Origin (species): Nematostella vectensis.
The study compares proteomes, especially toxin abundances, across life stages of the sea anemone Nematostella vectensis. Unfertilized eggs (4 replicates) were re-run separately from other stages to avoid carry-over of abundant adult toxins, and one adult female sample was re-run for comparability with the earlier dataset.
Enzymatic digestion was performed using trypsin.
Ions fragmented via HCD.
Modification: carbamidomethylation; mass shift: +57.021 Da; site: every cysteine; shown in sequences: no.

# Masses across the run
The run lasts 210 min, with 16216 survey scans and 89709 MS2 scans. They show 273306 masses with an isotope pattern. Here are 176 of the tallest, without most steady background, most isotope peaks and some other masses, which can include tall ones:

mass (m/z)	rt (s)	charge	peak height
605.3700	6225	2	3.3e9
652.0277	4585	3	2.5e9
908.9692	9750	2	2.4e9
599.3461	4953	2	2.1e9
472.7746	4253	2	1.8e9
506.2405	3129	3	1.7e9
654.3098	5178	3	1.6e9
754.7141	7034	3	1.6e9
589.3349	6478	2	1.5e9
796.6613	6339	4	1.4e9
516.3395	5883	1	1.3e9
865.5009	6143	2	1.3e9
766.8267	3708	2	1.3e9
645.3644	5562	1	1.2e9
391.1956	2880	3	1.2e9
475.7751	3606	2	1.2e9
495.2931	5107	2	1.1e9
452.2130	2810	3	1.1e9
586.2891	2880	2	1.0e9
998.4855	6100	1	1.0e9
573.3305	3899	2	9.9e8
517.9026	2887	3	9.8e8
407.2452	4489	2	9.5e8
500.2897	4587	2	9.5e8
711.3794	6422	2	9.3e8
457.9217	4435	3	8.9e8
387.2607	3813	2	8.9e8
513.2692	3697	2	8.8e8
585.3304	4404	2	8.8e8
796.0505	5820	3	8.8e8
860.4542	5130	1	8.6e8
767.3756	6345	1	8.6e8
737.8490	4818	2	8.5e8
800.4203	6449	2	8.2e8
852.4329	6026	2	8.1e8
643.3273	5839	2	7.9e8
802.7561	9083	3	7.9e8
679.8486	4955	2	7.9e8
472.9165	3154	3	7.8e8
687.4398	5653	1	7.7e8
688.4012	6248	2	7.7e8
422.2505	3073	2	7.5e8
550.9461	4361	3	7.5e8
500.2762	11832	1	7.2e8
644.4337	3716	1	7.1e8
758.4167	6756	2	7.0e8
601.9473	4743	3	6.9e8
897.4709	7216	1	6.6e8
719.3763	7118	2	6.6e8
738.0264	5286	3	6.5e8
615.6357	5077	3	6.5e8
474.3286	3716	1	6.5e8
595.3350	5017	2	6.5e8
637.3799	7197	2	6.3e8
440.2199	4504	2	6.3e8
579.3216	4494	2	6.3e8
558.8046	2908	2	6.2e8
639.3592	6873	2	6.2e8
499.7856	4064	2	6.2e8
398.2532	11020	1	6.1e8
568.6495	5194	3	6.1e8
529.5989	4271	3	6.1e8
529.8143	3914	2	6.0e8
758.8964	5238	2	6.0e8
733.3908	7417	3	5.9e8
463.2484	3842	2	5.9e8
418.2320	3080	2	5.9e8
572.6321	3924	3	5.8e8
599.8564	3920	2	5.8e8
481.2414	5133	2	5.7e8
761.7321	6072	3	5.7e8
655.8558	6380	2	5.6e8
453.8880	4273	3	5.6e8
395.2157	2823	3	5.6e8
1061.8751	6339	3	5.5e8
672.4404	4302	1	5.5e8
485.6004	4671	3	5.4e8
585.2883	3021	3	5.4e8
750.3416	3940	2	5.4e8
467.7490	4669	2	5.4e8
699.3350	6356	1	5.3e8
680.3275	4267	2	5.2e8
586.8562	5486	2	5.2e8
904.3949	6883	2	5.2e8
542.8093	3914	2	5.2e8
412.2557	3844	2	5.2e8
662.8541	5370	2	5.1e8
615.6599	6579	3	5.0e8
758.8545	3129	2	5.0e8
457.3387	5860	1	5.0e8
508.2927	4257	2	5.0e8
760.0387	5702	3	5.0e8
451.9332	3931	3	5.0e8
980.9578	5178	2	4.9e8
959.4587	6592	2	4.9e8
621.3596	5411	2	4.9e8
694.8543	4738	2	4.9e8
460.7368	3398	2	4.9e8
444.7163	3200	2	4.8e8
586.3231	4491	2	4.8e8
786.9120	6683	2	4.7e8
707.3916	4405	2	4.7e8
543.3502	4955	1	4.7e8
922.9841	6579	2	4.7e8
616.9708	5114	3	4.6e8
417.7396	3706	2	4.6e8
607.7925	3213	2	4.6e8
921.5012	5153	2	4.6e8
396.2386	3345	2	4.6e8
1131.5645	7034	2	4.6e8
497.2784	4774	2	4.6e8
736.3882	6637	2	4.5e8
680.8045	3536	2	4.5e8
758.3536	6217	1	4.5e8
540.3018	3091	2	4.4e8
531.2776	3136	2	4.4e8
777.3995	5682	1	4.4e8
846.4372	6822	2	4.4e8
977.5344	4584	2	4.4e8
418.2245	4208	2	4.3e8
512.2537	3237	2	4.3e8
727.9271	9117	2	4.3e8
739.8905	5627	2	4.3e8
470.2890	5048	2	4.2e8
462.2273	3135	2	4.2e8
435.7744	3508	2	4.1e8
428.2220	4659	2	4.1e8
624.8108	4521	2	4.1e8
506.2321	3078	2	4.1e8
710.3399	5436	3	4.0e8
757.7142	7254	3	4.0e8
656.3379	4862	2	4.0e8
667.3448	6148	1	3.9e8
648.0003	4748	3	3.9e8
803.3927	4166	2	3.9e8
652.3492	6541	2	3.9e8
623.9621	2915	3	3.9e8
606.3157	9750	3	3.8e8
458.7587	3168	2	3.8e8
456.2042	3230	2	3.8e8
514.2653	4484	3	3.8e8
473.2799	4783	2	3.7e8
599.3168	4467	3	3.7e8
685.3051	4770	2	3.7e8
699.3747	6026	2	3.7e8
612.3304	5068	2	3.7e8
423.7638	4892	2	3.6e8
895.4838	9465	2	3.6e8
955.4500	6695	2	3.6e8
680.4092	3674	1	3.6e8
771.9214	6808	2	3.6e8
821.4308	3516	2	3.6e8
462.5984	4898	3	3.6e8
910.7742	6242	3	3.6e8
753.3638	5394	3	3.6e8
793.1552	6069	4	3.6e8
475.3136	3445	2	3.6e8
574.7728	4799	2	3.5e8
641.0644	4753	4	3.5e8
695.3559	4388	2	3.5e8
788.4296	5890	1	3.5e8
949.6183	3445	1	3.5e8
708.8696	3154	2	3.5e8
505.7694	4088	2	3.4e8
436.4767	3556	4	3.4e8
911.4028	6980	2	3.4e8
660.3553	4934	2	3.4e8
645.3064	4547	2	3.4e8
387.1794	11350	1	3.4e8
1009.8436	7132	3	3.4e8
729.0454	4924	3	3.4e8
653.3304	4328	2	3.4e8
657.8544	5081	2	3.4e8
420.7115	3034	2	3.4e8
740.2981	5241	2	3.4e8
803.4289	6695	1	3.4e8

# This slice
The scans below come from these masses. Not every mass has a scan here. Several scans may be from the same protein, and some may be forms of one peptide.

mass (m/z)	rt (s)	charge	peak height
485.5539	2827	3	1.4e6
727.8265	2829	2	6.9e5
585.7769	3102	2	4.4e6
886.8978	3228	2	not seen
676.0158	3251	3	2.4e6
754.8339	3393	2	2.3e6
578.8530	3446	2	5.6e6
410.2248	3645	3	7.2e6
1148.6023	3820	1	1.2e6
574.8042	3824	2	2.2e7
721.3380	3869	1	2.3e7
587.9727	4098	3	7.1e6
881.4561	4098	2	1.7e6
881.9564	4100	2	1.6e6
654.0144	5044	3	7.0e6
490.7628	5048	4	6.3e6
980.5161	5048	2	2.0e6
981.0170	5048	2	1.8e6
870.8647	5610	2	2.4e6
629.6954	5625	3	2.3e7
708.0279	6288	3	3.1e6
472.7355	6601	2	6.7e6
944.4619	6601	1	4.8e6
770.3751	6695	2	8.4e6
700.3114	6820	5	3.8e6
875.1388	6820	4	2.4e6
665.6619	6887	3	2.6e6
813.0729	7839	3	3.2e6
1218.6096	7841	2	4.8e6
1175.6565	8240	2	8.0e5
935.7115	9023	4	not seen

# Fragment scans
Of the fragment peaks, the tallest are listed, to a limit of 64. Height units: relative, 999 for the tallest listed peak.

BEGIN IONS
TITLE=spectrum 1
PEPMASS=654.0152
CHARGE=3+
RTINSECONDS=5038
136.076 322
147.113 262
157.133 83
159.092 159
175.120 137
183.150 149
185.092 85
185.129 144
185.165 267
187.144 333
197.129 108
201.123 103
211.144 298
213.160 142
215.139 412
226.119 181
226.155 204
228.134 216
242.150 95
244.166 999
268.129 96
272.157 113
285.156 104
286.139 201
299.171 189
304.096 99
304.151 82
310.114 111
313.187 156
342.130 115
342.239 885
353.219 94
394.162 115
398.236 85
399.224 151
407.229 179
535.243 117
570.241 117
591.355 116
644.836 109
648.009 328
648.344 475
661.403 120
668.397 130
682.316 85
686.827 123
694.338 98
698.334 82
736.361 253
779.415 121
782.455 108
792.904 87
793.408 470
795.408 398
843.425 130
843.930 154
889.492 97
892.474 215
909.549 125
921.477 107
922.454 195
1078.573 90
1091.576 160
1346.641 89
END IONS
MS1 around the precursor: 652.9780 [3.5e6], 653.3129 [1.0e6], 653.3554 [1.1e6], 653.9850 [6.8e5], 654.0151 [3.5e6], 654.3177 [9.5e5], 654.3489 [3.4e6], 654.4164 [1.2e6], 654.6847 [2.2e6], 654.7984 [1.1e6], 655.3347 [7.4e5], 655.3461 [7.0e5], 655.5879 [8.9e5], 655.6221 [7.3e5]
Peak identities:
| m/z | ion |
|---|---|
| 147.11 | y1 +K |
| 244.17 | y2 +P |
| 407.23 | y3 +Y |
| 591.36 | y5 +AL |
| 793.41 | y7 +SD |
| 892.47 | y8 +V |
| 795.41 | y14^2+ |
| 226.16 | y2-H2O |
| 353.22 | b3-H2O |
| 694.34 | b6-H2O |
| 922.45 | b8-H2O |
| 215.14 | a2 |
| 648.01 | precursor-H2O^3+ |
| 648.34 | precursor-NH3^3+ |
| 342.13 | internal PDE |
| 570.24 | internal PDELD |
| 698.33 | internal PDELDK |
| 136.08 | Y immonium |
Best match: ELKPDELDKVSDALYPK, probability 90%
From: cAMP-dependent protein kinase regulatory subunit (NEMVEDRAFT_v1g234931, A7S513)

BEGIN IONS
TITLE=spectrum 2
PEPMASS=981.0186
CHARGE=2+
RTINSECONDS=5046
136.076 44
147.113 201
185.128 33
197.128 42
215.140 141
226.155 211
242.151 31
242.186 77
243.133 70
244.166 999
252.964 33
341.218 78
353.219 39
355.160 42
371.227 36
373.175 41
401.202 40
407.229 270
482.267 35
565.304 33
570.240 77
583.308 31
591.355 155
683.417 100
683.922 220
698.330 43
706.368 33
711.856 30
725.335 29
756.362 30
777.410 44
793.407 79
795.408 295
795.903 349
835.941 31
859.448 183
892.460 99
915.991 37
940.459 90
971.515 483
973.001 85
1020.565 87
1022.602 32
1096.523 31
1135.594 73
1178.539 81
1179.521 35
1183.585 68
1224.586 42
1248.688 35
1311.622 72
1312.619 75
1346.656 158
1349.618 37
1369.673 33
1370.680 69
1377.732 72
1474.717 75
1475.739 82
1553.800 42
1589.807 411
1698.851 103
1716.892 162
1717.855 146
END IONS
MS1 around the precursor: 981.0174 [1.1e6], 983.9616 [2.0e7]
Peak identities:
| m/z | ion |
|---|---|
| 147.11 | y1 +K |
| 244.17 | y2 +P |
| 407.23 | y3 +Y |
| 591.36 | y5 +AL |
| 706.37 | y6 +D |
| 793.41 | y7 +S |
| 1020.57 | y9 +KV |
| 1135.59 | y10 +D |
| 1248.69 | y11 +L |
| 1377.73 | y12 +E |
| 1589.81 | y14 +PD |
| 795.41 | y14^2+ |
| 859.45 | y15^2+ +K |
| 915.99 | y16^2+ +L |
| 243.13 | b2 +EL |
| 371.23 | b3 +K |
| 583.31 | b5 +PD |
| 940.46 | b8 +ELD |
| 1369.67 | b12 |
| 1553.80 | b14 +AL |
| 777.41 | b14^2+ |
| 1716.89 | b15 +Y |
| 226.16 | y2-H2O |
| 1474.72 | y13-H2O |
| 1475.74 | y13-NH3 |
| 353.22 | b3-H2O |
| 565.30 | b5-H2O |
| 711.86 | b13-H2O^2+ |
| 1698.85 | b15-H2O |
| 215.14 | a2 |
| 971.52 | precursor-H2O^2+ |
| 185.13 | internal AL |
| 242.19 | internal LK |
| 570.24 | internal PDELD |
| 698.33 | internal PDELDK |
| 136.08 | Y immonium |
| 795.90 | y14^2+ 13C |
| 1370.68 | b12 13C |
Best match: ELKPDELDKVSDALYPK isolated at M+1, probability 99%
From: cAMP-dependent protein kinase regulatory subunit (NEMVEDRAFT_v1g234931, A7S513)

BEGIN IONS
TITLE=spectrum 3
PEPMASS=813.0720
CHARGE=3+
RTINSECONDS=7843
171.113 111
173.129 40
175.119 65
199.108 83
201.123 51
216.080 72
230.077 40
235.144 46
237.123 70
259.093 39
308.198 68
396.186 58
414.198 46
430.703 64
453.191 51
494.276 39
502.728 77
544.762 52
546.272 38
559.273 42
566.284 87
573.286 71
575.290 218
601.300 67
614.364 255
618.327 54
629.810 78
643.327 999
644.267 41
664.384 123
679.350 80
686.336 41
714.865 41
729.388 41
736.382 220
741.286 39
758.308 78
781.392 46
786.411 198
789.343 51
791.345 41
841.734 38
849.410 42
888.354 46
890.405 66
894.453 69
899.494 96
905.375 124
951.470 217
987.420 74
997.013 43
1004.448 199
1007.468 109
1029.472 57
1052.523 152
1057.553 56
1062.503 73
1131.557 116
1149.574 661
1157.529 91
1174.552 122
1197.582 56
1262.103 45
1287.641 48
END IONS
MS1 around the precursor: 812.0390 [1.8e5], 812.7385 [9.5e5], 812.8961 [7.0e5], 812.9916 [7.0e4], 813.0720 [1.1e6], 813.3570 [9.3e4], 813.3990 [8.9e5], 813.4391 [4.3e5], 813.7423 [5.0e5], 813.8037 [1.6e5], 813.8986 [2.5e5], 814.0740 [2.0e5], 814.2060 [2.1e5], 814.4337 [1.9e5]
Peak identities:
| m/z | ion |
|---|---|
| 175.12 | y1 +R |
| 736.38 | y6 |
| 894.45 | y8 +GT |
| 951.47 | y9 +G |
| 1052.52 | y10 +T |
| 1149.57 | y11 +P |
| 575.29 | y11^2+ |
| 758.31 | b7 |
| 905.38 | b8 +F |
| 1004.45 | b9 +V |
| 1174.55 | b11 +LG |
| 1287.64 | b12 +L |
| 1131.56 | y11-H2O |
| 566.28 | y11-H2O^2+ |
| 741.29 | b7-NH3 |
| 888.35 | b8-NH3 |
| 987.42 | b9-NH3 |
| 1157.53 | b11-NH3 |
| 414.20 | internal PTGGT |
| 644.27 | internal PGPDNY |
Best match: NPGPDNYFVLGLPTGGTPLGMYR isolated at M+1, probability 90%
From: Glucosamine-6-phosphate isomerase (NEMVEDRAFT_v1g180131, A7RND1)

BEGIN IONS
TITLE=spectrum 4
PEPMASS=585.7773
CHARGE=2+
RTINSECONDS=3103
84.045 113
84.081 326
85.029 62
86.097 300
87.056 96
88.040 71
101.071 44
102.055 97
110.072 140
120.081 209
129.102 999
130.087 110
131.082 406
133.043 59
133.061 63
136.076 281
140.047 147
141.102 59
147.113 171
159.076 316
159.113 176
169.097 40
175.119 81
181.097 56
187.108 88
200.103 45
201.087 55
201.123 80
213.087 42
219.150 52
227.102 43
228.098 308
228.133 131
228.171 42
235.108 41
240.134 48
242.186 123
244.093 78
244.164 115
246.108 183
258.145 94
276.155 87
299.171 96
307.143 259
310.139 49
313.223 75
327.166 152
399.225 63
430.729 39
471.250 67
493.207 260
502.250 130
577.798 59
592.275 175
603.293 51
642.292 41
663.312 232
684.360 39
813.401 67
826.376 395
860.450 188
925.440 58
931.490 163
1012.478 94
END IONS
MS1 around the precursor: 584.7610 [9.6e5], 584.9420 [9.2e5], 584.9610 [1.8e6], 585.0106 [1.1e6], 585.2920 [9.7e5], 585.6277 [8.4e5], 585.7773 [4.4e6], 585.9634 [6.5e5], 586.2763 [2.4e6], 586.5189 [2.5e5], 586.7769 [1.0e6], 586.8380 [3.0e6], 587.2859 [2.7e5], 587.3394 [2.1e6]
Peak identities:
| m/z | ion |
|---|---|
| 147.11 | y1 +K |
| 307.14 | y2 +C |
| 493.21 | y4 +GE |
| 592.28 | y5 +V |
| 663.31 | y6 +A |
| 826.38 | y7 +Y |
| 925.44 | y8 +V |
| 1012.48 | y9 +S |
| 159.08 | b2 +SA |
| 246.11 | b3 +S |
| 129.10 | y1-H2O |
| 130.09 | y1-NH3 |
| 228.10 | b3-H2O |
| 327.17 | b4-H2O |
| 131.08 | a2 |
| 228.13 | internal AVG |
| 240.13 | internal ASV-H2O |
| 258.15 | internal ASV |
| 84.05 | E-H2O immonium |
| 84.08 | K-NH3 immonium |
| 102.06 | E immonium |
| 133.04 | C(cam) immonium |
| 136.08 | Y immonium |
Best match: SASVYAVGECK, probability 99%
From: cAMP-dependent protein kinase regulatory subunit (NEMVEDRAFT_v1g234931, A7S513)

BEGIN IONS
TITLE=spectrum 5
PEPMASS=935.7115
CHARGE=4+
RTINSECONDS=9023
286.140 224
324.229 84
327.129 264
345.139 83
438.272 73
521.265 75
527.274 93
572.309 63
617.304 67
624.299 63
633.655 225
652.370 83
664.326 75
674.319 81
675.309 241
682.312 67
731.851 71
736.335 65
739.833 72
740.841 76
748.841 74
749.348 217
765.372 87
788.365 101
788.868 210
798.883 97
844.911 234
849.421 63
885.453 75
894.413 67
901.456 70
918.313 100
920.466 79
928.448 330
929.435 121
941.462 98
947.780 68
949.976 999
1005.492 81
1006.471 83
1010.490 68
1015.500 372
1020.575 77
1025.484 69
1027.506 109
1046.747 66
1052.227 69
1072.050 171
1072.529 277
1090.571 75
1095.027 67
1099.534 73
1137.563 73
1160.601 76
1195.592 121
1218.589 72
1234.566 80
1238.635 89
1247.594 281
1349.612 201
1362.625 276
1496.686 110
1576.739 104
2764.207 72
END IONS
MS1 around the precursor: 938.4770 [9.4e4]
Peak identities:
| m/z | ion |
|---|---|
| 527.27 | y4 |
| 664.33 | y5 +H |
| 765.37 | y6 +T |
| 928.45 | y7 +Y |
| 1027.51 | y8 +V |
| 1247.59 | y10 +GY |
| 624.30 | y10^2+ |
| 1362.63 | y11 +D |
| 788.37 | y13^2+ +NV |
| 844.91 | y14^2+ +L |
| 901.46 | y15^2+ +I |
| 949.98 | y16^2+ +P |
| 633.66 | y16^3+ |
| 1015.50 | y17^2+ +M |
| 1072.05 | y18^2+ +I |
| 345.14 | b3 +DQT |
| 1234.57 | b11 |
| 1349.61 | b12 +D |
| 675.31 | b12^2+ |
| 1496.69 | b13 +F |
| 748.84 | b13^2+ |
| 1010.49 | y8-NH3 |
| 941.46 | y16-NH3^2+ |
| 327.13 | b3-H2O |
| 739.83 | b13-H2O^2+ |
| 324.23 | internal PIL |
| 438.27 | internal PILN |
| 652.37 | internal PILNVD |
| 749.35 | b13^2+ 13C |
| 788.87 | y13^2+ 13C |
Best match: DQTVTAMLDKMDFVIMPILNVDGYVYTHTHNR isolated at M+2, probability 99%
From: Peptidase M14 domain-containing protein (NEMVEDRAFT_v1g234428, A7RT36)

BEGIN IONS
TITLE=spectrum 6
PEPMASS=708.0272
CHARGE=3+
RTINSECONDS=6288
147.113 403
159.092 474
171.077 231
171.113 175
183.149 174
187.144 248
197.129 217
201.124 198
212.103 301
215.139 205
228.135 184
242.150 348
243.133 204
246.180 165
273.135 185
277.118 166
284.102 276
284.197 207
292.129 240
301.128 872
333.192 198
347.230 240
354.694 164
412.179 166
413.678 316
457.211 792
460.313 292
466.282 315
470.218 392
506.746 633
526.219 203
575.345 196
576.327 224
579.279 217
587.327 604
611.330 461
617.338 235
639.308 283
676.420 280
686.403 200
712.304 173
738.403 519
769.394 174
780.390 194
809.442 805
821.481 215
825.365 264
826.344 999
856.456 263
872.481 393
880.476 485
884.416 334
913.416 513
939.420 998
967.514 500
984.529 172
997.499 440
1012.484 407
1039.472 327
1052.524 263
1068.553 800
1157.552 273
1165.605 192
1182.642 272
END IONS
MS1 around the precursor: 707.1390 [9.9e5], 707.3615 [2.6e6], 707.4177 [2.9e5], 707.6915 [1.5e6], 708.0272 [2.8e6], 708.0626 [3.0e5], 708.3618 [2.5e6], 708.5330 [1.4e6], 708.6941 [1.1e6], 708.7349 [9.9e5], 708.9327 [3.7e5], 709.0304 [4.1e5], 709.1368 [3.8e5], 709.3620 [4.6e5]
Peak identities:
| m/z | ion |
|---|---|
| 147.11 | y1 +K |
| 769.39 | y6 |
| 884.42 | y7 +D |
| 997.50 | y8 +L |
| 913.42 | b7 |
| 457.21 | b7^2+ |
| 1012.48 | b8 +V |
| 506.75 | b8^2+ |
Best match: FHREDLDVILDSMFEKK, probability 90%
From: cAMP-dependent protein kinase regulatory subunit (NEMVEDRAFT_v1g234931, A7S513)

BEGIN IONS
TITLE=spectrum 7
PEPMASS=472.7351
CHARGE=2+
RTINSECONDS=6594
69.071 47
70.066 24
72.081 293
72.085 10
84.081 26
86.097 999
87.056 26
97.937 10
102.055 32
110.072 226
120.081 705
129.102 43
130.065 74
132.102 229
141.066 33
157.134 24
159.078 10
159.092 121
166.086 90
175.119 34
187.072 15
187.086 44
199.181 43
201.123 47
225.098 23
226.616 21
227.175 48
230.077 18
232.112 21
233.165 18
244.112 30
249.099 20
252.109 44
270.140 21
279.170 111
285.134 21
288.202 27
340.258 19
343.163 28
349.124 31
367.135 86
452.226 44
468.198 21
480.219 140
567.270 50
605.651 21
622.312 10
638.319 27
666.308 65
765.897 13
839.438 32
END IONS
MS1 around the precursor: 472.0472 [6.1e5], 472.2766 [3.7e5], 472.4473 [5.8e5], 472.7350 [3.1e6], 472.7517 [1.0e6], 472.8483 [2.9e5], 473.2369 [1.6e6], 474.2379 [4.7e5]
Peak identities:
| m/z | ion |
|---|---|
| 132.10 | y1 +I |
| 279.17 | y2 +F |
| 252.11 | b2 +HN |
| 367.14 | b3 +D |
| 480.22 | b4 +I |
| 349.12 | b3-H2O |
| 452.23 | a4 |
| 230.08 | internal ND |
| 343.16 | internal NDI |
| 86.10 | L/I immonium |
| 87.06 | N immonium |
| 110.07 | H immonium |
| 120.08 | F immonium |
| 159.09 | W immonium |
Best match: HNDIWFI, probability 95%
From: HEBP2 protein (NEMVEDRAFT_v1g125664, A7SP48)

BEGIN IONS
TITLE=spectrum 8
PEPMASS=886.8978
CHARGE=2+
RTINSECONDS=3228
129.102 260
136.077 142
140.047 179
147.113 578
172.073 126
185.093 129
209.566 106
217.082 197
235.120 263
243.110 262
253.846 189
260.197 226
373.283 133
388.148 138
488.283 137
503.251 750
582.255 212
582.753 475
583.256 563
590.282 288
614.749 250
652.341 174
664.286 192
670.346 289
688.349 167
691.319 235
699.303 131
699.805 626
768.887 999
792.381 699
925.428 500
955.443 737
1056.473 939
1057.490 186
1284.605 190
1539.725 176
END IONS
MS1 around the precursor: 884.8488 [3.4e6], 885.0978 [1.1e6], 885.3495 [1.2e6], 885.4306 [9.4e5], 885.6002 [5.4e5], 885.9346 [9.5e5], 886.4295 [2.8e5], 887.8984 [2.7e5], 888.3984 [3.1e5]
Peak identities:
| m/z | ion |
|---|---|
| 147.11 | y1 +K |
| 503.25 | y5 |
| 590.28 | y6 +S |
| 691.32 | y7 +T |
| 792.38 | y8 +T |
| 955.44 | y9 +Y |
| 1056.47 | y10 +T |
| 1284.61 | y12 +DI |
| 217.08 | b2 +TD |
| 388.15 | b4 +GN |
| 129.10 | y1-H2O |
| 699.30 | b7-H2O |
| 172.07 | internal GN |
| 185.09 | internal SP |
| 136.08 | Y immonium |
Best match: TDGNTDITYTTSPSGDK, probability 99%
From: Ig-like domain-containing protein (NEMVEDRAFT_v1g246644, A7SPS1)

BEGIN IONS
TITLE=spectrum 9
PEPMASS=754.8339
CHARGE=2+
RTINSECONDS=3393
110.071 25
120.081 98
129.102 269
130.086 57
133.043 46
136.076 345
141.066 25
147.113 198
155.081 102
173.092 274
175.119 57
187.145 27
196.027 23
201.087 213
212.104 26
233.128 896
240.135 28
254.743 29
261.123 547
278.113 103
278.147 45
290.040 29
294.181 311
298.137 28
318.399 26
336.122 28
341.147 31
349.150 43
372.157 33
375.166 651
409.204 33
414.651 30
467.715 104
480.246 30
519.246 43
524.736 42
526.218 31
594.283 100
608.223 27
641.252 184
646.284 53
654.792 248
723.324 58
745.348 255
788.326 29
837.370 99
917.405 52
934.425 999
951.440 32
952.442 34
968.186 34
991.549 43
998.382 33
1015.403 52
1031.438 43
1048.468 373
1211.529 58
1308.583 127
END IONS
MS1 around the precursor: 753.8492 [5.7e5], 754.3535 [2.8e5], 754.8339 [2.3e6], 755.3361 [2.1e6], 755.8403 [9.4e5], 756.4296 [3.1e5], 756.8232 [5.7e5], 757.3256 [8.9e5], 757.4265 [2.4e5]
Peak identities:
| m/z | ion |
|---|---|
| 147.11 | y1 +K |
| 294.18 | y2 +F |
| 409.20 | y3 +D |
| 480.25 | y4 +A |
| 594.28 | y5 +N |
| 723.32 | y6 +E |
| 837.37 | y7 +N |
| 934.43 | y8 +P |
| 467.72 | y8^2+ |
| 1048.47 | y9 +N |
| 524.74 | y9^2+ |
| 1211.53 | y10 +Y |
| 1308.58 | y11 +P |
| 654.79 | y11^2+ |
| 201.09 | b2 +AE |
| 298.14 | b3 +P |
| 129.10 | y1-H2O |
| 130.09 | y1-NH3 |
| 917.41 | y8-NH3 |
| 1031.44 | y9-NH3 |
| 646.28 | y11-NH3^2+ |
| 173.09 | a2 |
| 233.13 | internal PY-CO |
| 261.12 | internal PY |
| 278.11 | internal YN |
| 341.15 | internal PNE |
| 375.17 | internal PYN |
| 641.25 | internal PNENAD |
| 120.08 | F immonium |
| 136.08 | Y immonium |
Best match: AEPYNPNENADFK, probability 99%
From: cAMP-dependent protein kinase regulatory subunit (NEMVEDRAFT_v1g234931, A7S513)

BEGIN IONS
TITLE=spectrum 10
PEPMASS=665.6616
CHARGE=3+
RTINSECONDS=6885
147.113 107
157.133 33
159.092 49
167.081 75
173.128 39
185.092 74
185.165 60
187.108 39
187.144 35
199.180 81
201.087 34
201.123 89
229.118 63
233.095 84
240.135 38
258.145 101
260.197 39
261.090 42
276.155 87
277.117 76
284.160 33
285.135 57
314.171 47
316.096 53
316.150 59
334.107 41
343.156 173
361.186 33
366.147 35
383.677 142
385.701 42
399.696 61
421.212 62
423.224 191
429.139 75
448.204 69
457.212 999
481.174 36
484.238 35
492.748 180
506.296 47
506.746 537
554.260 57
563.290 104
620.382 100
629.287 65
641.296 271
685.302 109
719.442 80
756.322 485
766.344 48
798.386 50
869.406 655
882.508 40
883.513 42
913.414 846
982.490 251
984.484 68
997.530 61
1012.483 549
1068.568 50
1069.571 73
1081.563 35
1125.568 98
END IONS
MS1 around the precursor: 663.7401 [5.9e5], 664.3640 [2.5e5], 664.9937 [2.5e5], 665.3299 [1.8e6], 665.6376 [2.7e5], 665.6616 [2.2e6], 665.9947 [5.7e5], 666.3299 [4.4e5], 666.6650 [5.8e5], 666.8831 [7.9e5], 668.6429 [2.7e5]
Peak identities:
| m/z | ion |
|---|---|
| 147.11 | y1 +K |
| 276.16 | y2 +E |
| 423.22 | y3 +F |
| 554.26 | y4 +M |
| 641.30 | y5 +S |
| 756.32 | y6 +D |
| 869.41 | y7 +L |
| 982.49 | y8 +I |
| 1081.56 | y9 +V |
| 285.14 | b2 +FH |
| 685.30 | b5 +RED |
| 343.16 | b5^2+ |
| 798.39 | b6 +L |
| 399.70 | b6^2+ |
| 913.41 | b7 +D |
| 457.21 | b7^2+ |
| 1012.48 | b8 +V |
| 506.75 | b8^2+ |
| 1125.57 | b9 +I |
| 563.29 | b9^2+ |
| 258.15 | y2-H2O |
| 448.20 | b7-H2O^2+ |
| 984.48 | a8 |
| 201.12 | internal DL-CO |
| 229.12 | internal DL |
| 277.12 | internal FE |
| 316.10 | internal DSM-H2O |
| 316.15 | internal LDS |
| 334.11 | internal DSM |
| 366.15 | internal SMF |
| 481.17 | internal DSMF |
Best match: FHREDLDVILDSMFEK isolated at M+1, probability 99%
From: cAMP-dependent protein kinase regulatory subunit (NEMVEDRAFT_v1g234931, A7S513)

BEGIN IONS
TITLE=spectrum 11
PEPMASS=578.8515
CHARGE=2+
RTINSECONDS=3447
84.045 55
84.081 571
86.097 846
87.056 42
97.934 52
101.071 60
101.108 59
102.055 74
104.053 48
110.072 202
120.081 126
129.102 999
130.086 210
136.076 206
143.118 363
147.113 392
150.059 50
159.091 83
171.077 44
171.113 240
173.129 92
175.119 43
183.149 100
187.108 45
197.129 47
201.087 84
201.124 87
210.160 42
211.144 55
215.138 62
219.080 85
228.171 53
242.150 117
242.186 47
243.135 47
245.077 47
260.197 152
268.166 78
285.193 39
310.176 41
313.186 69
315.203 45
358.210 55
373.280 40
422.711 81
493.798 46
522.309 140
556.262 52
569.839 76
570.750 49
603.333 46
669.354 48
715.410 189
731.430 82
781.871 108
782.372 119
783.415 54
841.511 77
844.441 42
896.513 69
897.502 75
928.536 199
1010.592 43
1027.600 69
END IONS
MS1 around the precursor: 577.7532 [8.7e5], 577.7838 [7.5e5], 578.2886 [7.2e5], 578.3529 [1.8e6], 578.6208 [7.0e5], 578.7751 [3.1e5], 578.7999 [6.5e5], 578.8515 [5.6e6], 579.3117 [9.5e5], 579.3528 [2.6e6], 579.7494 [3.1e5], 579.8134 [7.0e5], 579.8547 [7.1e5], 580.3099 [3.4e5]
Peak identities:
| m/z | ion |
|---|---|
| 147.11 | y1 +K |
| 260.20 | y2 +I |
| 373.28 | y3 +I |
| 841.51 | y7 |
| 928.54 | y8 +S |
| 1027.60 | y9 +V |
| 228.17 | b2 +KV |
| 315.20 | b3 +S |
| 896.51 | b8 |
| 129.10 | y1-H2O |
| 130.09 | y1-NH3 |
| 242.19 | y2-H2O |
| 210.16 | b2-H2O |
| 211.14 | b2-NH3 |
| 101.11 | a1 |
| 569.84 | precursor-NH3^2+ |
| 84.05 | E-H2O immonium |
| 84.08 | K-NH3 immonium |
| 86.10 | L/I immonium |
| 102.06 | E immonium |
Best match: KVSPEEIIIK isolated at M+1, probability 99%
From: cAMP-dependent protein kinase regulatory subunit (NEMVEDRAFT_v1g234931, A7S513)

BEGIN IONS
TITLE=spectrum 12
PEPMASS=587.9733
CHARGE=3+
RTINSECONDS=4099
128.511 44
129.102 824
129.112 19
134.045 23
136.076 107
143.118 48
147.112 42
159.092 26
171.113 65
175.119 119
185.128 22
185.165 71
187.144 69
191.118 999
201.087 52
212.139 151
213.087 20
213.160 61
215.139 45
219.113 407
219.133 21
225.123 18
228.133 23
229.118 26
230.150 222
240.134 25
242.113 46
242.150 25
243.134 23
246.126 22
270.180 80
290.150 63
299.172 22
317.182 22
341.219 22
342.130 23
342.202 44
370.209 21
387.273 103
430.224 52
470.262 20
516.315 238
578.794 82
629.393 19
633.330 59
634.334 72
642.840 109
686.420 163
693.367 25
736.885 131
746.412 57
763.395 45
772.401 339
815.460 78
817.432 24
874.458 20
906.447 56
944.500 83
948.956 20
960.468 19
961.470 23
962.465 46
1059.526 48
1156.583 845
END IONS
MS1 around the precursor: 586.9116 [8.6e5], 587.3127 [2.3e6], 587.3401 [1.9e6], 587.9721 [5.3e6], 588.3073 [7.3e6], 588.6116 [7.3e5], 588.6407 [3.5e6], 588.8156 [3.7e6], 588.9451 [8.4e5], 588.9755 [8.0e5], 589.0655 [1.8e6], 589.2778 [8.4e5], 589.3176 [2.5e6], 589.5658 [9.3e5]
Peak identities:
| m/z | ion |
|---|---|
| 175.12 | y1 +R |
| 387.27 | y3 +IV |
| 516.32 | y4 +E |
| 629.39 | y5 +I |
| 686.42 | y6 +G |
| 815.46 | y7 +E |
| 944.50 | y8 +E |
| 1059.53 | y9 +D |
| 1156.58 | y10 +P |
| 578.79 | y10^2+ |
| 642.84 | y11^2+ +K |
| 693.37 | y12^2+ +T |
| 736.89 | y13^2+ +S |
| 772.40 | y14^2+ +A |
| 219.11 | b2 +AF |
| 290.15 | b3 +A |
| 634.33 | y11-NH3^2+ |
| 763.40 | y14-H2O^2+ |
| 191.12 | a2 |
| 143.12 | internal GI-CO |
| 171.11 | internal GI |
| 185.17 | internal IV-CO |
| 212.14 | internal TK-H2O |
| 213.09 | internal PD |
| 213.16 | internal IV |
| 215.14 | internal IE-CO |
| 225.12 | internal IE-H2O |
| 230.15 | internal TK |
| 243.13 | internal IE |
| 299.17 | internal STK-H2O |
| 317.18 | internal STK |
| 342.13 | internal PDE |
| 342.20 | internal EIV |
| 129.11 | R immonium |
Best match: AFASTKPDEEGIEIVR, probability 99%
From: Ig-like domain-containing protein (NEMVEDRAFT_v1g246644, A7SPS1)

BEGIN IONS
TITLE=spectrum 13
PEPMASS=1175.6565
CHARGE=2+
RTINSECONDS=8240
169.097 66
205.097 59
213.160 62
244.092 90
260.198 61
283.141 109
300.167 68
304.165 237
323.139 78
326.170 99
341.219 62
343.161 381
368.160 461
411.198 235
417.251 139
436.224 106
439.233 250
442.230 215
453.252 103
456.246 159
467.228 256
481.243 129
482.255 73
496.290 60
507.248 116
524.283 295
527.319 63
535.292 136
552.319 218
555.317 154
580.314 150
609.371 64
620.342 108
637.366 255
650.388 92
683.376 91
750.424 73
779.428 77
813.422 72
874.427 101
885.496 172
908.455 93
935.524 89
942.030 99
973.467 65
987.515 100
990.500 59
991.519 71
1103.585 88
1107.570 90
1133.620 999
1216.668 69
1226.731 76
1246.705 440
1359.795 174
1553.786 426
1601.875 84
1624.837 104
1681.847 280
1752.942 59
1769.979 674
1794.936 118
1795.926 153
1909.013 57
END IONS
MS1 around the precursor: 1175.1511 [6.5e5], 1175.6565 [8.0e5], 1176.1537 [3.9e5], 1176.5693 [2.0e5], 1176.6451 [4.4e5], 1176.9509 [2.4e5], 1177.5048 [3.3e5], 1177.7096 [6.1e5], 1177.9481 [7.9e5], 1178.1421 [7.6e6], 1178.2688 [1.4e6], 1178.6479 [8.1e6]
Peak identities:
| m/z | ion |
|---|---|
| 260.20 | y2 +IK |
| 650.39 | y6 |
| 779.43 | y7 +E |
| 935.52 | y9 +GV |
| 1133.62 | y11 +PT |
| 1246.71 | y12 +L |
| 1359.80 | y13 +I |
| 1601.88 | y15 +NQ |
| 1769.98 | y17 +PA |
| 885.50 | y17^2+ |
| 942.03 | y18^2+ +L |
| 368.16 | b3 +YGF |
| 467.23 | b4 +V |
| 580.31 | b5 +L |
| 990.50 | b9 |
| 1103.59 | b10 +I |
| 1216.67 | b11 +L |
| 1752.94 | y17-NH3 |
| 973.47 | b9-NH3 |
| 439.23 | a4 |
| 552.32 | a5 |
| 169.10 | internal PA |
| 205.10 | internal GF |
| 213.16 | internal VL |
| 283.14 | internal PAN |
| 304.17 | internal GFV |
| 411.20 | internal PANQ |
| 417.25 | internal GFVL |
| 524.28 | internal PANQI |
| 637.37 | internal PANQIL |
Best match: YGFVLPANQILPTGVETFAAIK isolated at M+1, probability 90%
From: Peptidase M14 domain-containing protein (NEMVEDRAFT_v1g234428, A7RT36)

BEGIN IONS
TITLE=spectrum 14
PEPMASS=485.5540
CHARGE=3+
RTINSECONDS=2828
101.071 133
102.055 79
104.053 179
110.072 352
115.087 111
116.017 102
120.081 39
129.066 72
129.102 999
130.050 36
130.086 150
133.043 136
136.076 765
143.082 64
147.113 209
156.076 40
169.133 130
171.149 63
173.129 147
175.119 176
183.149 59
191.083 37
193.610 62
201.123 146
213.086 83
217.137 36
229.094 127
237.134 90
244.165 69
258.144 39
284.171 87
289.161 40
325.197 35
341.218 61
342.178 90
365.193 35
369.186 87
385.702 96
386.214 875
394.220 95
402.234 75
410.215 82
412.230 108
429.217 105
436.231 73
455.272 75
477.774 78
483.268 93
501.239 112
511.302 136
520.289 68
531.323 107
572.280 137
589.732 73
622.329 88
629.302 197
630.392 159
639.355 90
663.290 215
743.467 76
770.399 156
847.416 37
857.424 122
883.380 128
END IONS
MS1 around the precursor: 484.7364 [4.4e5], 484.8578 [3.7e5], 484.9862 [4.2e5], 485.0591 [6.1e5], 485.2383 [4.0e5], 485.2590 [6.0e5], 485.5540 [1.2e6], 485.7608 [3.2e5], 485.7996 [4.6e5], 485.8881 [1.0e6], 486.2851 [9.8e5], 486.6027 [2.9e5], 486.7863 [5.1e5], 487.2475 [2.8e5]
Peak identities:
| m/z | ion |
|---|---|
| 175.12 | y1 +R |
| 289.16 | y2 +N |
| 386.21 | y3 +P |
| 193.61 | y3^2+ |
| 501.24 | y4 +D |
| 572.28 | y5 +A |
| 629.30 | y6 +G |
| 663.29 | b6 |
| 883.38 | b8 +YG |
| 369.19 | y3-NH3 |
| 429.22 | b4-NH3 |
| 133.04 | C(cam) immonium |
| 136.08 | Y immonium |
Best match: KPYGGCYGADPNR, probability 99%
From: Peptidase M14 domain-containing protein (NEMVEDRAFT_v1g234428, A7RT36)

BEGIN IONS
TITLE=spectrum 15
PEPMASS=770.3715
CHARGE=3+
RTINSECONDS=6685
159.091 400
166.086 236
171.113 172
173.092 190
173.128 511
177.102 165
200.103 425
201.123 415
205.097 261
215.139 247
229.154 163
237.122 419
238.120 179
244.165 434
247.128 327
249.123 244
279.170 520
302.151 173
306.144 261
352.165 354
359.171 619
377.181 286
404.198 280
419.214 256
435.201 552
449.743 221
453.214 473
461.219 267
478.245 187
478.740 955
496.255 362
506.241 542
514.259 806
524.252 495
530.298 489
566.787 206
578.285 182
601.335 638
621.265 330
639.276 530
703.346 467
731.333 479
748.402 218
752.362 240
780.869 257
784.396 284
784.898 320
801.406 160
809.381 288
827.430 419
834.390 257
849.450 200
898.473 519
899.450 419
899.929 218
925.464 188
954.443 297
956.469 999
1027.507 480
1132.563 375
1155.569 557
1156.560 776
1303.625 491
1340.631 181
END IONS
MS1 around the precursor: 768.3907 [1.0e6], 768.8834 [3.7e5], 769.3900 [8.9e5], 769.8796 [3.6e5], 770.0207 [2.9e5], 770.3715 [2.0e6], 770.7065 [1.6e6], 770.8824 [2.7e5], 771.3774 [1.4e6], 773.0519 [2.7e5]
Peak identities:
| m/z | ion |
|---|---|
| 748.40 | y8 |
| 849.45 | y9 +T |
| 1132.56 | y12 +PDA |
| 566.79 | y12^2+ |
| 159.09 | W immonium |
Best match: QGQYQCWILPDATGPGGFVSK, probability 60%
From: Ig-like domain-containing protein (NEMVEDRAFT_v1g246644, A7SPS1), if the peptide is right

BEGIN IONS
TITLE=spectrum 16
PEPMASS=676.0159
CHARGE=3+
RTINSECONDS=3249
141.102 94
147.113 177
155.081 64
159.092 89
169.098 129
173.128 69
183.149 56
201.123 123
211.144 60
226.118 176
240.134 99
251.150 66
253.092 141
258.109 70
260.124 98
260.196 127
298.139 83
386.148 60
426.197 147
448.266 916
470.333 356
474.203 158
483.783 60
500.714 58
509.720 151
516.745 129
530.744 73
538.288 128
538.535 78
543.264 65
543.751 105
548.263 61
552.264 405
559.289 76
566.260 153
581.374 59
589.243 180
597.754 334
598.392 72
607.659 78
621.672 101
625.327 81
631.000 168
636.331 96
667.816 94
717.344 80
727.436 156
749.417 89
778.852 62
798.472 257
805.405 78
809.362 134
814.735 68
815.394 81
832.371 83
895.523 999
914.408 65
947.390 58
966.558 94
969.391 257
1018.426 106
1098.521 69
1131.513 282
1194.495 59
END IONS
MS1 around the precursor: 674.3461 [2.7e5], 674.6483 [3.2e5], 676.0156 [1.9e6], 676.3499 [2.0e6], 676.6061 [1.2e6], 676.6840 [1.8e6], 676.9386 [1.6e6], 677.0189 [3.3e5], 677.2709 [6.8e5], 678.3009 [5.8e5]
Peak identities:
| m/z | ion |
|---|---|
| 147.11 | y1 +K |
| 260.20 | y2 +I |
| 470.33 | y4 +PI |
| 598.39 | y5 +Q |
| 727.44 | y6 +E |
| 798.47 | y7 +A |
| 895.52 | y8 +P |
| 448.27 | y8^2+ |
| 966.56 | y9 +A |
| 483.78 | y9^2+ |
| 589.24 | b5 |
| 717.34 | b6 +K |
| 832.37 | b7 +D |
| 947.39 | b8 +D |
| 474.20 | b8^2+ |
| 530.74 | b9^2+ +L |
| 1131.51 | b10 +A |
| 566.26 | b10^2+ |
| 778.85 | b14^2+ |
| 581.37 | y5-NH3 |
| 240.13 | b2-H2O |
| 141.10 | internal AP-CO |
| 169.10 | internal AP |
| 183.15 | internal PI-CO |
| 211.14 | internal PI |
| 226.12 | internal QP |
| 258.11 | internal EQ |
| 298.14 | internal PAE |
| 426.20 | internal PAEQ |
| 636.33 | internal PAEQPI |
Best match: KESEDKDDLAPAEQPIIK, probability 99%
From: cAMP-dependent protein kinase regulatory subunit (NEMVEDRAFT_v1g234931, A7S513)

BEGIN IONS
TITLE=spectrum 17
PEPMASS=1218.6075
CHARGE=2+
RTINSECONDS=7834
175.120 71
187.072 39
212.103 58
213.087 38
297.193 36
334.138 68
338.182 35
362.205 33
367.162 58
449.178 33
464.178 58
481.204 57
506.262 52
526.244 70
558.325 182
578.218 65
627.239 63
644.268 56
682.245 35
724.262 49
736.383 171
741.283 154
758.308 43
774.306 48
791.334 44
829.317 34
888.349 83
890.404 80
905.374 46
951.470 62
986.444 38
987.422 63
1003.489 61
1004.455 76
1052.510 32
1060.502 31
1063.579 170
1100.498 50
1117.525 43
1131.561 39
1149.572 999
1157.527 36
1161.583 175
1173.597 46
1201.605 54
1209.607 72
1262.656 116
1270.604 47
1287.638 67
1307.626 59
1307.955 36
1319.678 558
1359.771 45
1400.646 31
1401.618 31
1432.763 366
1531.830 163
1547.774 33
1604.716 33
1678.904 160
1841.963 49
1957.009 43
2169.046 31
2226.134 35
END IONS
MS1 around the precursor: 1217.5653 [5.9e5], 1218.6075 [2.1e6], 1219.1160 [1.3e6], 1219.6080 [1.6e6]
Peak identities:
| m/z | ion |
|---|---|
| 175.12 | y1 +R |
| 338.18 | y2 +Y |
| 526.24 | y4 +GM |
| 736.38 | y6 +PL |
| 951.47 | y9 +GGT |
| 1052.51 | y10 +T |
| 1149.57 | y11 +P |
| 1262.66 | y12 +L |
| 1319.68 | y13 +G |
| 1432.76 | y14 +L |
| 1531.83 | y15 +V |
| 1678.90 | y16 +F |
| 1841.96 | y17 +Y |
| 1161.58 | y22^2+ |
| 212.10 | b2 +NP |
| 481.20 | b5 +GPD |
| 758.31 | b7 +NY |
| 905.37 | b8 +F |
| 1004.46 | b9 +V |
| 1117.53 | b10 +L |
| 1287.64 | b12 +GL |
| 1131.56 | y11-H2O |
| 464.18 | b5-NH3 |
| 578.22 | b6-NH3 |
| 741.28 | b7-NH3 |
| 888.35 | b8-NH3 |
| 986.44 | b9-H2O |
| 987.42 | b9-NH3 |
| 1100.50 | b10-NH3 |
| 1157.53 | b11-NH3 |
| 1270.60 | b12-NH3 |
| 1209.61 | precursor-H2O^2+ |
| 213.09 | internal PD |
| 367.16 | internal PGPD |
| 644.27 | internal PGPDNY |
Best match: NPGPDNYFVLGLPTGGTPLGMYR, probability 99%
From: Glucosamine-6-phosphate isomerase (NEMVEDRAFT_v1g180131, A7RND1)

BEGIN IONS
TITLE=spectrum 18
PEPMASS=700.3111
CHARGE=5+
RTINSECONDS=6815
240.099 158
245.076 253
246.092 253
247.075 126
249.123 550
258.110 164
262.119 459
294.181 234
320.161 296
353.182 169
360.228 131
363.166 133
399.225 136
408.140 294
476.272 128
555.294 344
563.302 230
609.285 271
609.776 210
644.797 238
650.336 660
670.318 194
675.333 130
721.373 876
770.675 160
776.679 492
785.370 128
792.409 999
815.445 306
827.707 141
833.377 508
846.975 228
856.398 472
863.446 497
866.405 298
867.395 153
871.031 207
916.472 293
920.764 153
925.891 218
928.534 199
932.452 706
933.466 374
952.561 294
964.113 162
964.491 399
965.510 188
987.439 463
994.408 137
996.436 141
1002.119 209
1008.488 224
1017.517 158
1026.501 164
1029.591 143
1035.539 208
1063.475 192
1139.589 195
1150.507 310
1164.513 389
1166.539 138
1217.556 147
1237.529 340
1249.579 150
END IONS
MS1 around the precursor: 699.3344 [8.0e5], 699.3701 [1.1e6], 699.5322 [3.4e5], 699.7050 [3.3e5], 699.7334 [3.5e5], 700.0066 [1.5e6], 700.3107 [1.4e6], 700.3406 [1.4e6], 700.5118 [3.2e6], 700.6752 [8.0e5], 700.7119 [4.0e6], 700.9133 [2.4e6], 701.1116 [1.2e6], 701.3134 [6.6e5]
Peak identities:
| m/z | ion |
|---|---|
| 294.18 | y2 +FK |
| 555.29 | y4 +NF |
| 670.32 | y5 +D |
| 856.40 | y6 +W |
| 987.44 | y7 +M |
| 1150.51 | y8 +Y |
| 1237.53 | y9 +S |
| 925.89 | y14^2+ |
| 994.41 | y15^2+ +H |
| 1164.51 | y18^2+ +PKD |
| 776.68 | y18^3+ |
| 1249.58 | y20^2+ +GL |
| 833.38 | y20^3+ |
| 866.41 | y21^3+ +V |
| 920.76 | y22^3+ +Y |
| 1002.12 | y24^3+ +DE |
| 249.12 | b2 +TF |
| 363.17 | b3 +N |
| 320.16 | internal YVG |
| 408.14 | internal DEY |
Best match: TFNMDEYVGLPKDHPESYHSYMWDNFFK, probability 99%
From: Glucosamine-6-phosphate isomerase (NEMVEDRAFT_v1g180131, A7RND1)

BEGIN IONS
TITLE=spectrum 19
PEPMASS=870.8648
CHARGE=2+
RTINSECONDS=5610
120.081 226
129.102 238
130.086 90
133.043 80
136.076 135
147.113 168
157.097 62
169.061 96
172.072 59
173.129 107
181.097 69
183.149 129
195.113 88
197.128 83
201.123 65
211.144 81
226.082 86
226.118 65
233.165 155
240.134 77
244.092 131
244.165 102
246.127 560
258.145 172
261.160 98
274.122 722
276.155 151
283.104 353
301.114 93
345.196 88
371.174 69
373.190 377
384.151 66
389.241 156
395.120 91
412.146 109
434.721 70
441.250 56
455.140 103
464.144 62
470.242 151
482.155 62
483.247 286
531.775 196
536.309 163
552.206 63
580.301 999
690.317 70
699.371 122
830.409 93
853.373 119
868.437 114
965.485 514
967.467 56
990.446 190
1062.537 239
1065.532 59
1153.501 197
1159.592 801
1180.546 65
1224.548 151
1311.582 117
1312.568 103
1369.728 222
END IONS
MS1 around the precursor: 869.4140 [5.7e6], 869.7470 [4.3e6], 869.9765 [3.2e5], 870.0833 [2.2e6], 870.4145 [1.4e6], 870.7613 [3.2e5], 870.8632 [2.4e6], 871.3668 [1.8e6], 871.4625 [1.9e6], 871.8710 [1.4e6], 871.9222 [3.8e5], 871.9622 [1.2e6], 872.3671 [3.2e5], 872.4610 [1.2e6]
Peak identities:
| m/z | ion |
|---|---|
| 147.11 | y1 +K |
| 276.16 | y2 +E |
| 389.24 | y3 +I |
| 536.31 | y4 +F |
| 699.37 | y5 +Y |
| 830.41 | y6 +M |
| 990.45 | y7 +C |
| 1153.50 | y8 +Y |
| 1224.55 | y9 +A |
| 1311.58 | y10 +S |
| 301.11 | b3 +EGN |
| 129.10 | y1-H2O |
| 130.09 | y1-NH3 |
| 258.15 | y2-H2O |
| 169.06 | b2-H2O |
| 283.10 | b3-H2O |
| 412.15 | b4-H2O |
| 455.14 | internal YCM |
| 120.08 | F immonium |
| 133.04 | C(cam) immonium |
| 136.08 | Y immonium |
Best match: EGNESAYCMYFIEK, probability 98%
From: cAMP-dependent protein kinase regulatory subunit (NEMVEDRAFT_v1g234931, A7S513)

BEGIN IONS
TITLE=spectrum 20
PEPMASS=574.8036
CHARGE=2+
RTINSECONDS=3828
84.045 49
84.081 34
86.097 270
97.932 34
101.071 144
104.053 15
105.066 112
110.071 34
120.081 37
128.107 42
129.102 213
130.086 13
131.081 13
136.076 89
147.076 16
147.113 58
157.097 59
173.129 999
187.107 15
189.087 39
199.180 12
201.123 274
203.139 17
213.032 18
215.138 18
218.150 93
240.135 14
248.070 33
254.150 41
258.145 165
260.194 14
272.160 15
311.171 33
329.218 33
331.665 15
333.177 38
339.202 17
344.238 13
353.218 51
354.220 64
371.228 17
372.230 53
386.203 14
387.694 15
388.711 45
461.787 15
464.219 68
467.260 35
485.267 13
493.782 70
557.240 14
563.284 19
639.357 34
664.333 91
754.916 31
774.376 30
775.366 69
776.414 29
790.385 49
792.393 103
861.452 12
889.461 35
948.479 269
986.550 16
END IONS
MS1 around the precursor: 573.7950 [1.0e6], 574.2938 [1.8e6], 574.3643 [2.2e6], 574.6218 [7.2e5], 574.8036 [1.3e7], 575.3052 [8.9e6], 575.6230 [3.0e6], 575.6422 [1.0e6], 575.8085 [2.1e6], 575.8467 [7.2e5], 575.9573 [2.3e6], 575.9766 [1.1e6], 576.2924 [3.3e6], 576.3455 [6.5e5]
Peak identities:
| m/z | ion |
|---|---|
| 147.11 | y1 +K |
| 218.15 | y2 +A |
| 333.18 | y3 +D |
| 464.22 | y4 +M |
| 563.28 | y5 +V |
| 664.33 | y6 +T |
| 792.39 | y7 +Q |
| 948.48 | y9 +GV |
| 201.12 | b2 +TV |
| 258.15 | b3 +G |
| 485.27 | b5 +VQ |
| 129.10 | y1-H2O |
| 130.09 | y1-NH3 |
| 774.38 | y7-H2O |
| 775.37 | y7-NH3 |
| 387.69 | y7-H2O^2+ |
| 240.14 | b3-H2O |
| 339.20 | b4-H2O |
| 467.26 | b5-H2O |
| 173.13 | a2 |
| 157.10 | internal VG |
| 386.20 | internal GVQT |
| 84.05 | Q-NH3 immonium |
| 84.08 | K-NH3 immonium |
| 101.07 | Q immonium |
| 104.05 | M immonium |
Best match: TVGVQTVMDAK, probability 99%
From: Glucosamine-6-phosphate isomerase (NEMVEDRAFT_v1g180131, A7RND1)

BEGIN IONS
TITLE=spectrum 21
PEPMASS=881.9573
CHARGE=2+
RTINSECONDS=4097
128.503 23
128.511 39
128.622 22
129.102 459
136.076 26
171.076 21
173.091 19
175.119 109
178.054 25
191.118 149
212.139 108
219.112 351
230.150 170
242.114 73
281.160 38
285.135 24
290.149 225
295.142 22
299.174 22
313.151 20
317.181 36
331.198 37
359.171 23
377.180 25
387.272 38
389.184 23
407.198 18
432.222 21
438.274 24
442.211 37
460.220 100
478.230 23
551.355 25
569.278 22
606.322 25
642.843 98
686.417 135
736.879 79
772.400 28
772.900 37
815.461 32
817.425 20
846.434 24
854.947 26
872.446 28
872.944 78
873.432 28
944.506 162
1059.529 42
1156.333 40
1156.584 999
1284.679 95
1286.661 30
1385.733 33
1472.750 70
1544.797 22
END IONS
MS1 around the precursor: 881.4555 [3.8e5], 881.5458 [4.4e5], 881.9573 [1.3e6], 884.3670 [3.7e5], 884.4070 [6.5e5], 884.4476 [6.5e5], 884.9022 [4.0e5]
Peak identities:
| m/z | ion |
|---|---|
| 175.12 | y1 +R |
| 387.27 | y3 +IV |
| 686.42 | y6 +GIE |
| 815.46 | y7 +E |
| 944.51 | y8 +E |
| 1059.53 | y9 +D |
| 1156.58 | y10 +P |
| 1284.68 | y11 +K |
| 642.84 | y11^2+ |
| 1385.73 | y12 +T |
| 1472.75 | y13 +S |
| 736.88 | y13^2+ |
| 772.40 | y14^2+ +A |
| 219.11 | b2 +AF |
| 290.15 | b3 +A |
| 377.18 | b4 +S |
| 478.23 | b5 +T |
| 606.32 | b6 +K |
| 359.17 | b4-H2O |
| 460.22 | b5-H2O |
| 191.12 | a2 |
| 872.45 | precursor-H2O^2+ |
| 872.94 | precursor-NH3^2+ |
| 212.14 | internal TK-H2O |
| 230.15 | internal TK |
| 317.18 | internal STK |
| 772.90 | y14^2+ 13C |
Best match: AFASTKPDEEGIEIVR isolated at M+1, probability 99%
From: Ig-like domain-containing protein (NEMVEDRAFT_v1g246644, A7SPS1)

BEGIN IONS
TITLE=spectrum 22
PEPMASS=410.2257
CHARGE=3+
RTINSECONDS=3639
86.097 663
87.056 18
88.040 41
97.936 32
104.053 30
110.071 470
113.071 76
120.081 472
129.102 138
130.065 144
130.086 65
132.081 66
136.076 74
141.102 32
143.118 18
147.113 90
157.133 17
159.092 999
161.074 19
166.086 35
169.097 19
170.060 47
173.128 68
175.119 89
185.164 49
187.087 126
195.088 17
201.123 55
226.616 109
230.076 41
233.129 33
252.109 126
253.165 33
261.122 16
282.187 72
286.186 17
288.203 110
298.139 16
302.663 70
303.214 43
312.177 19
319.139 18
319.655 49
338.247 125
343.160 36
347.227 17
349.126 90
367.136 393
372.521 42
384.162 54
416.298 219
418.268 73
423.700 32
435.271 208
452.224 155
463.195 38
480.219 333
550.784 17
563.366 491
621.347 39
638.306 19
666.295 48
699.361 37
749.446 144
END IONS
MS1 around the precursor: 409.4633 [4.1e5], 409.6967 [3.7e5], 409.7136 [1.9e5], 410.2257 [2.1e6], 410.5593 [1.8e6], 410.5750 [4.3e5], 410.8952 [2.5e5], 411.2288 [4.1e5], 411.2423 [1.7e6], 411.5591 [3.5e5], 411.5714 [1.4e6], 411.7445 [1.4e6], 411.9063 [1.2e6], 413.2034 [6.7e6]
Relative to scan 7, the neutral mass is about 284.20 Da heavier. Shared peaks include scan 7's b2, b3 and b4. Moved by the same mass: scan 7's y1 to 416.30 (y3 here), y2 to 563.37 (y4 here).
Peak identities:
| m/z | ion |
|---|---|
| 147.11 | y1 +K |
| 303.21 | y2 +R |
| 416.30 | y3 +I |
| 563.37 | y4 +F |
| 282.19 | y4^2+ |
| 749.45 | y5 +W |
| 252.11 | b2 +HN |
| 367.14 | b3 +D |
| 480.22 | b4 +I |
| 666.30 | b5 +W |
| 129.10 | y1-H2O |
| 130.09 | y1-NH3 |
| 286.19 | y2-NH3 |
| 349.13 | b3-H2O |
| 463.20 | b4-NH3 |
| 452.22 | a4 |
| 638.31 | a5 |
| 230.08 | internal ND |
| 343.16 | internal NDI |
| 86.10 | L/I immonium |
| 87.06 | N immonium |
| 88.04 | D immonium |
| 110.07 | H immonium |
| 120.08 | F immonium |
| 159.09 | W immonium |
Best match: HNDIWFIRK, probability 99%
From: HEBP2 protein (NEMVEDRAFT_v1g125664, A7SP48)

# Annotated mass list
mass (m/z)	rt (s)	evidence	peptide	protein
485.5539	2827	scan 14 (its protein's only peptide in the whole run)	KPYGGCYGADPNR	Peptidase M14 domain-containing protein (A7RT36) (rests on one peptide)
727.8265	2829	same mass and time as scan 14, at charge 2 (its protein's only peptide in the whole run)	KPYGGCYGADPNR	Peptidase M14 domain-containing protein (A7RT36) (rests on one peptide)
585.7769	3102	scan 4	SASVYAVGECK	cAMP-dependent protein kinase regulatory subunit (A7S513)
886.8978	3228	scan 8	TDGNTDITYTTSPSGDK	Ig-like domain-containing protein (A7SPS1)
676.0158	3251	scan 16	KESEDKDDLAPAEQPIIK	cAMP-dependent protein kinase regulatory subunit (A7S513)
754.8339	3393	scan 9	AEPYNPNENADFK	cAMP-dependent protein kinase regulatory subunit (A7S513)
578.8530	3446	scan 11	KVSPEEIIIK isolated at M+1	cAMP-dependent protein kinase regulatory subunit (A7S513)
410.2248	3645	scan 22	HNDIWFIRK	HEBP2 protein (A7SP48)
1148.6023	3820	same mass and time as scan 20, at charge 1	TVGVQTVMDAK	Glucosamine-6-phosphate isomerase (A7RND1)
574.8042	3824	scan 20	TVGVQTVMDAK	Glucosamine-6-phosphate isomerase (A7RND1)
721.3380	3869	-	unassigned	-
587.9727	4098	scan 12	AFASTKPDEEGIEIVR	Ig-like domain-containing protein (A7SPS1)
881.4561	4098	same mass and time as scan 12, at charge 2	AFASTKPDEEGIEIVR	Ig-like domain-containing protein (A7SPS1)
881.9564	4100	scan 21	AFASTKPDEEGIEIVR isolated at M+1	Ig-like domain-containing protein (A7SPS1)
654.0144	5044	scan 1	ELKPDELDKVSDALYPK	cAMP-dependent protein kinase regulatory subunit (A7S513)
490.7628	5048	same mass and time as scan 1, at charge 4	ELKPDELDKVSDALYPK	cAMP-dependent protein kinase regulatory subunit (A7S513)
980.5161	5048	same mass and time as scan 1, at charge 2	ELKPDELDKVSDALYPK	cAMP-dependent protein kinase regulatory subunit (A7S513)
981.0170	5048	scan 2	ELKPDELDKVSDALYPK isolated at M+1	cAMP-dependent protein kinase regulatory subunit (A7S513)
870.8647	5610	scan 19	EGNESAYCMYFIEK	cAMP-dependent protein kinase regulatory subunit (A7S513)
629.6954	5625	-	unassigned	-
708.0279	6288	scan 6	FHREDLDVILDSMFEKK	cAMP-dependent protein kinase regulatory subunit (A7S513)
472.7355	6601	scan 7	HNDIWFI	HEBP2 protein (A7SP48)
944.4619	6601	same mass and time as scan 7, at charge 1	HNDIWFI	HEBP2 protein (A7SP48)
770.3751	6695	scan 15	QGQYQCWILPDATGPGGFVSK (uncertain)	Ig-like domain-containing protein (A7SPS1), if the peptide is right
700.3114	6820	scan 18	TFNMDEYVGLPKDHPESYHSYMWDNFFK	Glucosamine-6-phosphate isomerase (A7RND1)
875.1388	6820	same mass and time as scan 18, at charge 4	TFNMDEYVGLPKDHPESYHSYMWDNFFK	Glucosamine-6-phosphate isomerase (A7RND1)
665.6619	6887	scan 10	FHREDLDVILDSMFEK isolated at M+1	cAMP-dependent protein kinase regulatory subunit (A7S513)
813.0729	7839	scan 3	NPGPDNYFVLGLPTGGTPLGMYR isolated at M+1	Glucosamine-6-phosphate isomerase (A7RND1)
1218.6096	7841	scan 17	NPGPDNYFVLGLPTGGTPLGMYR	Glucosamine-6-phosphate isomerase (A7RND1)
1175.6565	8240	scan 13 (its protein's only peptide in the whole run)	YGFVLPANQILPTGVETFAAIK isolated at M+1	Peptidase M14 domain-containing protein (A7RT36) (rests on one peptide)
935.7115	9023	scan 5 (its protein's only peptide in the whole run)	DQTVTAMLDKMDFVIMPILNVDGYVYTHTHNR isolated at M+2	Peptidase M14 domain-containing protein (A7RT36) (rests on one peptide)

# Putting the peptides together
- Scans 1, 2, 4, 6, 9, 10, 11, 16 and 19: 8 peptides of cAMP-dependent protein kinase regulatory subunit (NEMVEDRAFT_v1g234931, A7S513). These scans cover residues 61-78, 88-100, 127-152, 250-266, 277-290 and 325-335 of its 373 residues.
- Scans 3, 17, 18 and 20: 3 peptides of Glucosamine-6-phosphate isomerase (NEMVEDRAFT_v1g180131, A7RND1). These scans cover residues 28-50, 68-95 and 187-197 of its 290 residues.
- Scans 5, 13 and 14: 3 peptides of Peptidase M14 domain-containing protein (NEMVEDRAFT_v1g234428, A7RT36). These scans cover residues 71-102, 109-121 and 256-277 of its 285 residues.
- Scans 7 and 22: 2 peptides of HEBP2 protein (NEMVEDRAFT_v1g125664, A7SP48). These scans cover residues 134-142 of its 145 residues.
- Scans 8, 12 and 21: 2 peptides of Ig-like domain-containing protein (NEMVEDRAFT_v1g246644, A7SPS1). These scans cover residues 252-267 and 393-409 of its 420 residues. Scan 15 may belong here too.